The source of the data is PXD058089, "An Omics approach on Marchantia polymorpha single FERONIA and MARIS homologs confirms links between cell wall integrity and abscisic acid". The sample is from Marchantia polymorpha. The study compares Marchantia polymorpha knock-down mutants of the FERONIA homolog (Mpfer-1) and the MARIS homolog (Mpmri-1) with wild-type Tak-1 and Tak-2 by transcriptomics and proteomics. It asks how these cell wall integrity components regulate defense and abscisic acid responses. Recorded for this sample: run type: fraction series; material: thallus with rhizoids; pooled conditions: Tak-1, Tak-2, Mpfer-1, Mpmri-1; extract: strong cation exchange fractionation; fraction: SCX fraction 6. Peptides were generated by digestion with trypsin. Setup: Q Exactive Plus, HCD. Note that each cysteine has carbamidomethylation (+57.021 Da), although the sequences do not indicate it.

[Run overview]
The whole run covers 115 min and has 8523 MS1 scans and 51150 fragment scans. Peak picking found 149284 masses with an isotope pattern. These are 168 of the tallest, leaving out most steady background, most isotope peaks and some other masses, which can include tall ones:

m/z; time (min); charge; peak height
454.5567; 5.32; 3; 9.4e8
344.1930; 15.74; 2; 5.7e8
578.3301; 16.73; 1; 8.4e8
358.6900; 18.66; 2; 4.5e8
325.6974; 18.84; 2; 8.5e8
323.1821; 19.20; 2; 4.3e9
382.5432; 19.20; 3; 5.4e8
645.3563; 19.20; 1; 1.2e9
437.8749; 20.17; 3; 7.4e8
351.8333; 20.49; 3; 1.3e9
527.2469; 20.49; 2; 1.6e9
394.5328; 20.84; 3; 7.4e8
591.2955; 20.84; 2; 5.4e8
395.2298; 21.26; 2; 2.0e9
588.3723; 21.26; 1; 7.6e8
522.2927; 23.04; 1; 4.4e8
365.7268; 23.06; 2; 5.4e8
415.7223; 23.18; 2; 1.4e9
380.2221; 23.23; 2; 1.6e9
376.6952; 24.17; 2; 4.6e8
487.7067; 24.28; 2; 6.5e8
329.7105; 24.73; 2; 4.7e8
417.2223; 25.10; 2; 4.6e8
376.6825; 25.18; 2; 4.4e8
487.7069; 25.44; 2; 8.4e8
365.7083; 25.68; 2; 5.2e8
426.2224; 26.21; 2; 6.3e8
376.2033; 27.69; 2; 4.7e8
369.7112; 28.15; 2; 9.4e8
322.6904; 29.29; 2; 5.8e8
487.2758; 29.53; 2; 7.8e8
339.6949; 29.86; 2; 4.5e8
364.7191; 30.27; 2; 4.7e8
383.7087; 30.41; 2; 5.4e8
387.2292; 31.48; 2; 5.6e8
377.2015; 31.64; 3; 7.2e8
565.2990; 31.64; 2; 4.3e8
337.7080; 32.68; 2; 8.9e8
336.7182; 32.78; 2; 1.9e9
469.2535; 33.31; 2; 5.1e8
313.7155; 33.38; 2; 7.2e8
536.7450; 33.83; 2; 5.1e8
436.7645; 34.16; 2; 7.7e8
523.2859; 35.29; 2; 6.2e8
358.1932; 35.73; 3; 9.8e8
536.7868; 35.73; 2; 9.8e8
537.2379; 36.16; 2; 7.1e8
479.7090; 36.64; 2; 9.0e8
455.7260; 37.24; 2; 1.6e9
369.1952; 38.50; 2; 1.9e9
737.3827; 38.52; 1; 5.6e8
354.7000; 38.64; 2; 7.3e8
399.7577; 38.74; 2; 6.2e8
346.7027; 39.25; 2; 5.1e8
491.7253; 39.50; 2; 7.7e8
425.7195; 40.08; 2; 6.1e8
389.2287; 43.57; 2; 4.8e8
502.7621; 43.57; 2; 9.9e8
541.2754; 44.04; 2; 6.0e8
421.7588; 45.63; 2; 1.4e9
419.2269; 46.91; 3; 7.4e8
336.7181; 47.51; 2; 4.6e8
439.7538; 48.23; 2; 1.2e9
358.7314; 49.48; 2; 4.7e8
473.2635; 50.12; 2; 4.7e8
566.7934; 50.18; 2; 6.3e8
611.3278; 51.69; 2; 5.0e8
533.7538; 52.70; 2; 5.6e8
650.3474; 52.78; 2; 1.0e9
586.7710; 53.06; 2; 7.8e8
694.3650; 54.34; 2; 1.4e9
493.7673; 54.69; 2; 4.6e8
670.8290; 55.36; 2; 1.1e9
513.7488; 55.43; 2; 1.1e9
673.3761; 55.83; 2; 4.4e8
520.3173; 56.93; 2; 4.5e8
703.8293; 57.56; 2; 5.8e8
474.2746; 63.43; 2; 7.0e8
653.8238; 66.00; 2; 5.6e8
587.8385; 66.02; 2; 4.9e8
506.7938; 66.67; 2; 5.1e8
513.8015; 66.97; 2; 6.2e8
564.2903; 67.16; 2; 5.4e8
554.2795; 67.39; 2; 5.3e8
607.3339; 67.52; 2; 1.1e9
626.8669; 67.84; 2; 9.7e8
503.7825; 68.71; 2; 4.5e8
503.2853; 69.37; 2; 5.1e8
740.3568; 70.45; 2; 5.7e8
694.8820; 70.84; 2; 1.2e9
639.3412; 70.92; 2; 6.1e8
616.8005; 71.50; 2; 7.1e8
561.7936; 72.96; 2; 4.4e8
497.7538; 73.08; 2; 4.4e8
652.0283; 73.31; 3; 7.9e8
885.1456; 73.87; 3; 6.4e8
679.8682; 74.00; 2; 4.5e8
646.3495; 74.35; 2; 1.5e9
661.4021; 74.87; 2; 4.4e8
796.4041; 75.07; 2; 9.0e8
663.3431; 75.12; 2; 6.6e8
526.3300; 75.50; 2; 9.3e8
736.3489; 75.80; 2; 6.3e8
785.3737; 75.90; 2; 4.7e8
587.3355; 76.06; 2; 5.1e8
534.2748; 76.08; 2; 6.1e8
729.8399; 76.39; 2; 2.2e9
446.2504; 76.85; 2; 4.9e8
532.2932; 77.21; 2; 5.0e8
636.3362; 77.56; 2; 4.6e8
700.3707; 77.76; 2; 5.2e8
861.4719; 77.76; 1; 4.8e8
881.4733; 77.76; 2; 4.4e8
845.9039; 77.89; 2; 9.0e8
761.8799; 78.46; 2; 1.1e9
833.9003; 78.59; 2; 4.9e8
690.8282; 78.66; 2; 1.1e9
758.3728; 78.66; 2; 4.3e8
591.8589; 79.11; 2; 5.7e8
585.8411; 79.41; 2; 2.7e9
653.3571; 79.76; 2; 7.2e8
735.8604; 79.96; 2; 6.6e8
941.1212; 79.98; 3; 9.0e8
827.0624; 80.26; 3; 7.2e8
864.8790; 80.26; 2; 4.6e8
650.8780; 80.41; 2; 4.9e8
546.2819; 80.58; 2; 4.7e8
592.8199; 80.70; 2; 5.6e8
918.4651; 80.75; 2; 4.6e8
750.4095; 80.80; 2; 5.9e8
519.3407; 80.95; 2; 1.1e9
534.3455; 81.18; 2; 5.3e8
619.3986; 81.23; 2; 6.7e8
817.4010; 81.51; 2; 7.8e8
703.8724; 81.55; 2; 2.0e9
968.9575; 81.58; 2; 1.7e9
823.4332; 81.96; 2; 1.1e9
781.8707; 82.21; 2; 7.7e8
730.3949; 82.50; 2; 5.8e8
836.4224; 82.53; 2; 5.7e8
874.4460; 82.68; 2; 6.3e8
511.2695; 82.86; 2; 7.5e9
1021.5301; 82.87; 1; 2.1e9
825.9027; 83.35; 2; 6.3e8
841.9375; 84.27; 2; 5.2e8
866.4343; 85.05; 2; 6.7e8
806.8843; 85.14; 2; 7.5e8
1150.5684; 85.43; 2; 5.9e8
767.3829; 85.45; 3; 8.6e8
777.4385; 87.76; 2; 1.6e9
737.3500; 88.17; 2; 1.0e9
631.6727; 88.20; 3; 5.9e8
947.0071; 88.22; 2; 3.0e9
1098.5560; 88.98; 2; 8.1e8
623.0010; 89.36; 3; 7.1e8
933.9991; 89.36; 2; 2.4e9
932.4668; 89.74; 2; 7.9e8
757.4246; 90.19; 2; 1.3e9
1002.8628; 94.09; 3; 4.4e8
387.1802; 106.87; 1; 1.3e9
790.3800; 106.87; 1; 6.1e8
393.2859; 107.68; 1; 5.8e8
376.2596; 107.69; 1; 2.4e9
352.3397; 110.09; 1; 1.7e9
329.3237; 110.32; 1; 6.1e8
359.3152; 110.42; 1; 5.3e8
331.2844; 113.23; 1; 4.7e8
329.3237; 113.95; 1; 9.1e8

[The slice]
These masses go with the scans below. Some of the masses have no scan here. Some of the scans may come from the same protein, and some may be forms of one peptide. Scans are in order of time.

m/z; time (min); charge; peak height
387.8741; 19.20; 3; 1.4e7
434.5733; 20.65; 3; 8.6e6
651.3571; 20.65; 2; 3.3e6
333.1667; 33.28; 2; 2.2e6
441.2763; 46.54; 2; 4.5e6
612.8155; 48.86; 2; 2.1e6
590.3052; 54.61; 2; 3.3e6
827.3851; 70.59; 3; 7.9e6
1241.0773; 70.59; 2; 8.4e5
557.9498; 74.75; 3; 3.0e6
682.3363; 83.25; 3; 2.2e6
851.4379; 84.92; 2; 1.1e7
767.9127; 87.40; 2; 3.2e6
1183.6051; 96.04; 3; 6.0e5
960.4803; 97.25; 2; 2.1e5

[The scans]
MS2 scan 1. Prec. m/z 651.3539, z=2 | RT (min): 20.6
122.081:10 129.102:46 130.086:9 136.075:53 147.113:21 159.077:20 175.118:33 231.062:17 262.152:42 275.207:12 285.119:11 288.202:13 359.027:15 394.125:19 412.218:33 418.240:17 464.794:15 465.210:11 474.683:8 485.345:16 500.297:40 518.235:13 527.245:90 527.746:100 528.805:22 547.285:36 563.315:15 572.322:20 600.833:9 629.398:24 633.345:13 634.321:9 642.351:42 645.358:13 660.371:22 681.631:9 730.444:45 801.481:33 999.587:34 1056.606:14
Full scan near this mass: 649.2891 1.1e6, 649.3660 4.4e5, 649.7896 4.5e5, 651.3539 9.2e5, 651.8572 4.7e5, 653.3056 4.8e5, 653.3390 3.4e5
Explained peaks:
- y1 +K, 147.11
- y2 +K, 275.21
- y4 +PL, 485.35
- y6 +GS, 629.40
- y7 +T, 730.44
- y8 +A, 801.48
- y10 +PT, 999.59
- y10 2+, 500.30
- y11 +G, 1056.61
- y11 2+, 528.81
- y12 2+ +S, 572.32
- y13 2+ +G, 600.83
- b2 +TG, 159.08
- y1-H2O, 129.10
- y1-NH3, 130.09
- y12-H2O 2+, 563.32
- b4-H2O, 285.12
- precursor-H2O 2+, 642.35
Matches:
  TGSGPTATGSPLKK | 0.99

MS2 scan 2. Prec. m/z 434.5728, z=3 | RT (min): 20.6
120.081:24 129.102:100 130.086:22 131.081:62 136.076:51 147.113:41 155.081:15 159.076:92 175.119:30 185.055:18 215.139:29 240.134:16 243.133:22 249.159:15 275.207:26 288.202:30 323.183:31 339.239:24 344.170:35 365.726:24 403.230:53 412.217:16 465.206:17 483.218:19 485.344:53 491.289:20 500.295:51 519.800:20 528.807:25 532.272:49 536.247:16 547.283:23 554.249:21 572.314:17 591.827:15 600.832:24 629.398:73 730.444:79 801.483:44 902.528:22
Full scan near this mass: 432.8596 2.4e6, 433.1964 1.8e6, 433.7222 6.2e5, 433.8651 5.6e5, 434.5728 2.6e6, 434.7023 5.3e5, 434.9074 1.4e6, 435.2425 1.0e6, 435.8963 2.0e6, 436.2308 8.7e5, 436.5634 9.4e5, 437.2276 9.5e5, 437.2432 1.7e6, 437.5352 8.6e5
The same neutral mass as scan 1, at another charge and at about the same time. The peaks in common include scan 1's y2, y4, y6, y7, y8, y10 2+, y11 2+ and y13 2+.
Explained peaks:
- y1 +K, 147.11
- y2 +K, 275.21
- y4 +PL, 485.34
- y6 +GS, 629.40
- y7 +T, 730.44
- y7 2+, 365.73
- y8 +A, 801.48
- y9 +T, 902.53
- y10 2+ +P, 500.30
- y11 2+ +G, 528.81
- y13 2+ +GS, 600.83
- b2 +TG, 159.08
- y1-H2O, 129.10
- y1-NH3, 130.09
- y10-H2O 2+, 491.29
- y11-H2O 2+, 519.80
- y13-H2O 2+, 591.83
- b6-H2O, 483.22
- a2, 131.08
- internal-GP, 155.08
- internal-PLK, 339.24
Matches:
  TGSGPTATGSPLKK | 0.99

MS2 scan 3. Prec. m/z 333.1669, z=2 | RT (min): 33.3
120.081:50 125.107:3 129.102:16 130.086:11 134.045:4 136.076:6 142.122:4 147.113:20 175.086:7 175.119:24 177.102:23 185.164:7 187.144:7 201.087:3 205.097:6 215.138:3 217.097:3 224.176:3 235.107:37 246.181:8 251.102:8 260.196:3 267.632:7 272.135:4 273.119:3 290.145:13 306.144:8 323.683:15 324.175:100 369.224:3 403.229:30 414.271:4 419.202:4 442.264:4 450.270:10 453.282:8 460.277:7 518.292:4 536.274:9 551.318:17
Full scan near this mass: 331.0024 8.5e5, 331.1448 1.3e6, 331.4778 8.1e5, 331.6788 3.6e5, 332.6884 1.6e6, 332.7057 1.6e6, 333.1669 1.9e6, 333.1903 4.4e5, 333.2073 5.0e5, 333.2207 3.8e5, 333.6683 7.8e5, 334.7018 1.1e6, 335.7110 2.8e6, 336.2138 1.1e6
Explained peaks: no assignments
Matches: no confident match

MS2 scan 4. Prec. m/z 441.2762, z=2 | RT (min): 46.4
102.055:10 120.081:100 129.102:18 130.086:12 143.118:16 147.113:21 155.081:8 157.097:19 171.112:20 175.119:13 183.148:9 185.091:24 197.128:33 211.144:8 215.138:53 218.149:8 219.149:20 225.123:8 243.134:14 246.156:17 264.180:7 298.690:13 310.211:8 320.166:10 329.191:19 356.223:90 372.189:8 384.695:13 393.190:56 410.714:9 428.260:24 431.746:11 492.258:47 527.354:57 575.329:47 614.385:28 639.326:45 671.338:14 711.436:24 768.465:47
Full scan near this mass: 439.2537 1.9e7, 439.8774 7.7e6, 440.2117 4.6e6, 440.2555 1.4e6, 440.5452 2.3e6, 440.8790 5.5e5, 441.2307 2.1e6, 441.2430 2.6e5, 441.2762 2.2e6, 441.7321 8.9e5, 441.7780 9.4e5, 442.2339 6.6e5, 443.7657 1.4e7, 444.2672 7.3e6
Explained peaks:
- y1 +K, 147.11
- y2 +A, 218.15
- y5 +PLV, 527.35
- y5 2+, 264.18
- y6 +S, 614.39
- y7 +P, 711.44
- y7 2+, 356.22
- y8 +G, 768.47
- b2 +LG, 171.11
- y1-H2O, 129.10
- y1-NH3, 130.09
- y6-H2O 2+, 298.69
- a2, 143.12
- internal-PLV, 310.21
Matches:
  LGPSPLVAK | 0.95

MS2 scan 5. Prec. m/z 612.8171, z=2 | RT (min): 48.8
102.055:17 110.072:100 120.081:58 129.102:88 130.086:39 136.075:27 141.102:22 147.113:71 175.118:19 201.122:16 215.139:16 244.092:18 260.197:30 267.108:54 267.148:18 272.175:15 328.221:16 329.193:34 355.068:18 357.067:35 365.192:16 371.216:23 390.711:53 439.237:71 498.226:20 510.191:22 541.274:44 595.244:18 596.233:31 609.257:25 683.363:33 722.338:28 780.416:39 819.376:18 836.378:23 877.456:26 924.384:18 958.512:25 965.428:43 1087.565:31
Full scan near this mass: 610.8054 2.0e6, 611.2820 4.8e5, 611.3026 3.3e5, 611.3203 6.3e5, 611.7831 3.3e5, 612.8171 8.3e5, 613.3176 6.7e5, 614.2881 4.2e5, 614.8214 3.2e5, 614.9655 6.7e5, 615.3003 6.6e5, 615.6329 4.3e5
Explained peaks:
- y1 +K, 147.11
- y2 +L, 260.20
- y8, 958.51
- y9 +E, 1087.57
- b2 +HE, 267.11
- b4 +QD, 510.19
- b5 +V, 609.26
- b6 +L, 722.34
- b7 +N, 836.38
- b8 +E, 965.43
- y1-H2O, 129.10
- y1-NH3, 130.09
- b7-NH3, 819.38
- immonium E, 102.06
- immonium H, 110.07
Matches:
  HEQDVLNELK | 0.99

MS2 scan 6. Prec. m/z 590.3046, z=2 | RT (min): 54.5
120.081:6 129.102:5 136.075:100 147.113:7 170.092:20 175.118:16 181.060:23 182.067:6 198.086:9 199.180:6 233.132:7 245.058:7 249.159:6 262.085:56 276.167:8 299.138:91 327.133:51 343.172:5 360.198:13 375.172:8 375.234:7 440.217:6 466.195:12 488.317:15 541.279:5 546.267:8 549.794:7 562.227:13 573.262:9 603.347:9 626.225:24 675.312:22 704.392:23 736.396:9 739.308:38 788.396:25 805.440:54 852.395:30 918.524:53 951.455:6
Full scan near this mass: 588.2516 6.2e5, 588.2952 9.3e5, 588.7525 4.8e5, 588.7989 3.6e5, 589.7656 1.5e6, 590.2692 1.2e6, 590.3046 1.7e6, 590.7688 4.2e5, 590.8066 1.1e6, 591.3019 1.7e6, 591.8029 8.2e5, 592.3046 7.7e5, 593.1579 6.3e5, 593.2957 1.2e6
Explained peaks:
- y1 +R, 175.12
- y2 +T, 276.17
- y3 +V, 375.23
- y4 +L, 488.32
- y5 +D, 603.35
- y6 +T, 704.39
- y7 +T, 805.44
- y8 +L, 918.52
- b2 +NM(ox), 262.09
- b3 +L, 375.17
- b2-CH4SO, 198.09
- b2-NH3, 245.06
Matches:
  NM(ox)LTTDLVTR | 0.99
Further peaks fit a co-eluting peptide: YYILCGM(ox)DK (2+, m/z 589.77): y1 147.11, b2 327.13, b3 440.22, y4 466.20, y5 626.23, y6 739.31, y7 852.40

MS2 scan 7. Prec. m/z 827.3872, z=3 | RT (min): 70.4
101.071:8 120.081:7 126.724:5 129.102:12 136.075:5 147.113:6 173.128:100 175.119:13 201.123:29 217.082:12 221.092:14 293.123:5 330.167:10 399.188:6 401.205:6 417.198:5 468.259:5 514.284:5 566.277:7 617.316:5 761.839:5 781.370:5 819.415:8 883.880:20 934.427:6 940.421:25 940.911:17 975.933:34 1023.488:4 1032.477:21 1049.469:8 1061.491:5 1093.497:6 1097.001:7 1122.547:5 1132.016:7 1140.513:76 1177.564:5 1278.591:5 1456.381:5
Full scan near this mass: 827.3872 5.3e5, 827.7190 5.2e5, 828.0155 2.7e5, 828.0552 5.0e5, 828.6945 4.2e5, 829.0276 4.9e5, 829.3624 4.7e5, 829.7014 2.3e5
Explained peaks:
- y1 +R, 175.12
- y4 +WQQ, 617.32
- y6 +TT, 819.42
- y7 +D, 934.43
- y8 +D, 1049.47
- y9 +K, 1177.56
- y10 +T, 1278.59
- y12 2+ +DE, 761.84
- y14 2+ +DE, 883.88
- y15 2+ +L, 940.42
- y16 2+ +A, 975.93
- y17 2+ +L, 1032.48
- y18 2+ +E, 1097.00
- y19 2+ +S, 1140.51
- b2 +TV, 201.12
- b4 +SE, 417.20
- y6-H2O 2+, 401.21
- y17-H2O 2+, 1023.49
- y19-NH3 2+, 1132.02
- b4-H2O, 399.19
- a2, 173.13
- internal-SE, 217.08
- internal-SEL, 330.17
- immonium Q, 101.07
Matches:
  TVSELALDEDETKDDTTWQQR | 0.99

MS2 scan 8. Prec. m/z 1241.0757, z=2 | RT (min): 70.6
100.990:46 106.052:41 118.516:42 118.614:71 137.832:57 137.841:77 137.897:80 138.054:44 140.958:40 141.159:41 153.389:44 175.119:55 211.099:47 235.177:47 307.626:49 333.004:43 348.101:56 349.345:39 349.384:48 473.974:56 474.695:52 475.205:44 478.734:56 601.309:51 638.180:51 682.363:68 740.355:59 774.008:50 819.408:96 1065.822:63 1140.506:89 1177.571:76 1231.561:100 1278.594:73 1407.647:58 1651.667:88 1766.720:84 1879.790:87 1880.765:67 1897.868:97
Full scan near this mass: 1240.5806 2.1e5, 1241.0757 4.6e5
Explained peaks:
- y1 +R, 175.12
- y6, 819.41
- y9 +KDD, 1177.57
- y10 +T, 1278.59
- y11 +E, 1407.65
- y14 +DED, 1766.72
- y15 +L, 1879.79
- y19 2+, 1140.51
- b6, 601.31
- precursor-H2O 2+, 1231.56
Matches:
  TVSELALDEDETKDDTTWQQR at M+1 | 0.90

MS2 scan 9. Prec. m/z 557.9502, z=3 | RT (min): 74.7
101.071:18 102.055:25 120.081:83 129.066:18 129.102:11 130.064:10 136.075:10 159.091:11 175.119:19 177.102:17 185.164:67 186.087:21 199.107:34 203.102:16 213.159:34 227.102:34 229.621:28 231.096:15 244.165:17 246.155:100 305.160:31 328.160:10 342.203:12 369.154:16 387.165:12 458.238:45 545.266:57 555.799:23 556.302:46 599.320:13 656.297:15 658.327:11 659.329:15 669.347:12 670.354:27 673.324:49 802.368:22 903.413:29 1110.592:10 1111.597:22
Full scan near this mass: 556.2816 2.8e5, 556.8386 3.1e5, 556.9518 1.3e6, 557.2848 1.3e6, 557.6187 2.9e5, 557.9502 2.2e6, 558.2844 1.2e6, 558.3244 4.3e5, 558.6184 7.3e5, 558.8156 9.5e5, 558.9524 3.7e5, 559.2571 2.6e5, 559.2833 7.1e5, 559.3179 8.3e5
Explained peaks:
- y1 +R, 175.12
- y2 +A, 246.16
- y4 +PD, 458.24
- y4 2+, 229.62
- y5 +S, 545.27
- y6 +Q, 673.32
- y7 +E, 802.37
- y8 +T, 903.41
- b2 +LV, 213.16
- b3 +E, 342.20
- b5 +WA, 599.32
- b6 +A, 670.35
- y6-NH3, 656.30
- y6-H2O 2+, 328.16
- a2, 185.16
- internal-TE-CO, 203.10
- internal-TE, 231.10
- internal-EWA-H2O, 369.15
- internal-EWA, 387.17
- immonium Q, 101.07
- immonium E, 102.06
- immonium W, 159.09
Matches:
  LVEWAAVTEQSPDAR | 0.99

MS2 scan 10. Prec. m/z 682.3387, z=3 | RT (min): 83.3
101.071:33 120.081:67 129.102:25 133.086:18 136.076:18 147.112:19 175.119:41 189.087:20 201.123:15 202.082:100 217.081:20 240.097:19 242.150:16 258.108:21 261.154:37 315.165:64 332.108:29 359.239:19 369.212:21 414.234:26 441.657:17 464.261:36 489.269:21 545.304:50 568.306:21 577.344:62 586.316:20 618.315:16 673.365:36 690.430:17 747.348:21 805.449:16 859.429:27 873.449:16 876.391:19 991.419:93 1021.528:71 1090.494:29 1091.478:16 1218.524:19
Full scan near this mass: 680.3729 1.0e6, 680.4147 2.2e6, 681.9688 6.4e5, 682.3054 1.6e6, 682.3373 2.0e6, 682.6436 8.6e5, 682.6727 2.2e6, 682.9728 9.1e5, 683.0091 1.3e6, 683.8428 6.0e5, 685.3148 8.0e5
Explained peaks:
- y1 +K, 147.11
- y2 +N, 261.15
- y4 +DI, 489.27
- y6 +EE, 747.35
- y7 +E, 876.39
- y8 +D, 991.42
- y9 +V, 1090.49
- b2 +SN, 202.08
- b3 +L, 315.17
- b4 +V, 414.23
- b6 +TA, 586.32
- y1-H2O, 129.10
- b6-H2O, 568.31
- immonium Q, 101.07
Matches:
  SNLVTALQQVDEEEDINK | 0.99

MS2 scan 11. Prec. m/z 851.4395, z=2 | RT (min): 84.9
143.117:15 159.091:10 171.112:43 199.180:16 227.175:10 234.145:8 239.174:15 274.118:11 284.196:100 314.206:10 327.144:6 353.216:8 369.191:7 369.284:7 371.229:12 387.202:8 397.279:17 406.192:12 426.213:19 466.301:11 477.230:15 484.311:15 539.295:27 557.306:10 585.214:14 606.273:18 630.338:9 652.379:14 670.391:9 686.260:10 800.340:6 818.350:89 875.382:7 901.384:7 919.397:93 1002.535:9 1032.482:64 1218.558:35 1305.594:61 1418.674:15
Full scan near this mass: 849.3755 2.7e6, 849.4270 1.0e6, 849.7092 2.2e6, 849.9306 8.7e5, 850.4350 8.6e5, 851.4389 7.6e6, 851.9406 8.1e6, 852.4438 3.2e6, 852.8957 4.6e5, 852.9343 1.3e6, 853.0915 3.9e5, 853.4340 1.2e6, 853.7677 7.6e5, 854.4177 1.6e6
Explained peaks:
- y2 +SK, 234.15
- y4 +GD, 406.19
- y5 +A, 477.23
- y6 +E, 606.27
- y8 +PD, 818.35
- y9 +T, 919.40
- y10 +I, 1032.48
- y11 +W, 1218.56
- y12 +S, 1305.59
- y13 +I, 1418.67
- b2 +AV, 171.11
- b3 +I, 284.20
- b4 +I, 397.28
- b5 +S, 484.31
- b6 +W, 670.39
- y8-H2O, 800.34
- y9-H2O, 901.38
- b5-H2O, 466.30
- b6-H2O, 652.38
- a2, 143.12
- a4, 369.28
- internal-II-CO, 199.18
- internal-II, 227.18
- internal-SW, 274.12
- internal-IIS, 314.21
- internal-ISW-H2O, 369.19
- internal-ISW, 387.20
- internal-PDEAGD, 585.21
- immonium W, 159.09
Matches:
  AVIISWITPDEAGDSK | 0.99

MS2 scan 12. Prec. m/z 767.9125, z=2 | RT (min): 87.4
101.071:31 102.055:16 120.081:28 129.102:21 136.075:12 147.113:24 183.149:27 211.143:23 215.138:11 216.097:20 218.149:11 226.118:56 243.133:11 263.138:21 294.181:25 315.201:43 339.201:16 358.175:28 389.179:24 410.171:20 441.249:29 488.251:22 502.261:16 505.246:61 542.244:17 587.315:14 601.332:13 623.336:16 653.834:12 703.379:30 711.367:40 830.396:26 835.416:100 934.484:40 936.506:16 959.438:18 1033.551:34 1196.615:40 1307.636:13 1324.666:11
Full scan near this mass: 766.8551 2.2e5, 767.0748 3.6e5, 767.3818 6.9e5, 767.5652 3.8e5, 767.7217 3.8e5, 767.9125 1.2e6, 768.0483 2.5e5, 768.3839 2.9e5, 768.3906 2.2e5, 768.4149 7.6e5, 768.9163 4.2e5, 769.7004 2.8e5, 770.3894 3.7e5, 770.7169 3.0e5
Explained peaks:
- y1 +K, 147.11
- y2 +F, 294.18
- y5 +LTD, 623.34
- y7 +PD, 835.42
- y8 +V, 934.48
- y9 +V, 1033.55
- y10 +Y, 1196.62
- y11 +Q, 1324.67
- y12 2+ +P, 711.37
- b2 +LP, 211.14
- b3 +Q, 339.20
- b4 +Y, 502.26
- b5 +V, 601.33
- y1-H2O, 129.10
- y11-NH3, 1307.64
- y11-H2O 2+, 653.83
- a2, 183.15
- internal-LT, 215.14
- internal-PQ, 226.12
- internal-YV, 263.14
- internal-PQY, 389.18
- internal-PQYV, 488.25
- internal-PDLTD, 542.24
- internal-PQYVV, 587.32
- immonium Q, 101.07
- immonium F, 120.08
- immonium Y, 136.08
Matches:
  LPQYVVPDLTDFK | 0.99

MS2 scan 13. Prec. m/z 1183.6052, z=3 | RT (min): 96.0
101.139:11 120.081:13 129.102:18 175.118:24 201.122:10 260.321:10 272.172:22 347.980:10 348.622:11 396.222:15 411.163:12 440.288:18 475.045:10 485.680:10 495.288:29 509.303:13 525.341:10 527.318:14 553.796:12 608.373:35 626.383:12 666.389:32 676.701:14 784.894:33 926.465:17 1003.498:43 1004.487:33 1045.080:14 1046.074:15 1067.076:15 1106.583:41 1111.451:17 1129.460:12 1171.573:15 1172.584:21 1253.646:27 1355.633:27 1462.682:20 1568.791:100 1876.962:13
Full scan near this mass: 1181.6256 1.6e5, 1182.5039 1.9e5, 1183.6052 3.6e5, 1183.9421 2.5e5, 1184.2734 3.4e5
Explained peaks:
- y1 +R, 175.12
- y2 +P, 272.17
- y6, 666.39
- y11, 1106.58
- y11 2+, 553.80
- y12 +F, 1253.65
- y15 +PSM, 1568.79
- y15 2+, 784.89
- b5, 440.29
- b6 +S, 527.32
- b7 +V, 626.38
- b6-H2O, 509.30
- b7-H2O, 608.37
- internal-LS, 201.12
- immonium F, 120.08
Matches:
  AGVVLSVPGGPSN(deam)GSTGASASLLPSMFPAGNTPPLSPR | 0.60

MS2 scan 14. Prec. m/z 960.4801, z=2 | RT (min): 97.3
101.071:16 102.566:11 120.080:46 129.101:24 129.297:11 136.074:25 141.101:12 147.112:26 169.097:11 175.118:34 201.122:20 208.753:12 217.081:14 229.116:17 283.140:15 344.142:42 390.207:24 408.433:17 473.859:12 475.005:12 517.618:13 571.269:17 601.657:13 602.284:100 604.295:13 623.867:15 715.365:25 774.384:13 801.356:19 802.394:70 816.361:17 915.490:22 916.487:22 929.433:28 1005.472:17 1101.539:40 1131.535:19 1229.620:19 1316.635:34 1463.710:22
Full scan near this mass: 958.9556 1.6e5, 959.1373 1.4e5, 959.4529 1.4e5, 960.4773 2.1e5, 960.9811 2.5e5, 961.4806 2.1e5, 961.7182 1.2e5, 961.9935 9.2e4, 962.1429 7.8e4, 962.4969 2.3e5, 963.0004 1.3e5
Explained peaks:
- y1 +R, 175.12
- y3 +SQ, 390.21
- y5 +PD, 602.28
- y6 +L, 715.37
- y7 +S, 802.39
- y8 +L, 915.49
- y10 +QW, 1229.62
- y11 +S, 1316.64
- y12 +F, 1463.71
- b2 +LD, 229.12
- b3 +D, 344.14
- b5 +LF, 604.30
- b8 +SQW, 1005.47
- b7-H2O, 801.36
- b9-NH3, 1101.54
- a2, 201.12
- immonium Q, 101.07
- immonium F, 120.08
- y8 iso1, 916.49
Matches:
  LDDLFSQWLSLPDSQR | 0.99

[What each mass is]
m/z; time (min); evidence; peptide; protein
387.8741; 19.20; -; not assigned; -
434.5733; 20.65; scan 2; TGSGPTATGSPLKK; EF-hand domain-containing protein (A0A176WMR0)
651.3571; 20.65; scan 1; TGSGPTATGSPLKK; EF-hand domain-containing protein (A0A176WMR0)
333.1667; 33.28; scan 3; not assigned; -
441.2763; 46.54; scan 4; LGPSPLVAK; Fungal lipase-type domain-containing protein (A0A176W5C4)
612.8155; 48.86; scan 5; HEQDVLNELK; Uncharacterized protein (A0AAF6BXX3)
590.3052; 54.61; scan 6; NM(ox)LTTDLVTR; EF-hand domain-containing protein (A0A176WMR0)
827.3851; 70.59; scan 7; TVSELALDEDETKDDTTWQQR; Fungal lipase-type domain-containing protein (A0A176W5C4)
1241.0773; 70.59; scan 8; TVSELALDEDETKDDTTWQQR at M+1; Fungal lipase-type domain-containing protein (A0A176W5C4)
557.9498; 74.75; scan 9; LVEWAAVTEQSPDAR; Uncharacterized protein (A0AAF6BXX3)
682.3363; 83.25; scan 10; SNLVTALQQVDEEEDINK; EF-hand domain-containing protein (A0A176WMR0)
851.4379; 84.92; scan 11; AVIISWITPDEAGDSK; Purple acid phosphatase (A0A176WL59)
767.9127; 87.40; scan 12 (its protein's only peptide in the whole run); LPQYVVPDLTDFK; Uncharacterized protein (A0A176VW70) (rests on one peptide)
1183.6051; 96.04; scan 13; AGVVLSVPGGPSN(deam)GSTGASASLLPSMFPAGNTPPLSPR (uncertain); EF-hand domain-containing protein (A0A176WMR0), if the peptide is right
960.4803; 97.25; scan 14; LDDLFSQWLSLPDSQR; EF-hand domain-containing protein (A0A176WMR0)

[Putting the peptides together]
- Scans 1, 2, 6, 10 and 14: 4 peptides of EF-hand domain-containing protein (AXG93_1054s1340, A0A176WMR0). These scans cover residues 234-249, 353-366, 457-466 and 539-556 of its 879 residues. Scan 13 may belong here too.
- Scans 4, 7 and 8: 2 peptides of Fungal lipase-type domain-containing protein (AXG93_4492s1210, A0A176W5C4). These scans cover residues 42-62 and 539-547 of its 573 residues.
- Scans 5 and 9: 2 peptides of Uncharacterized protein (Mp_7g09890, A0AAF6BXX3). These scans cover residues 61-70 and 201-215 of its 333 residues.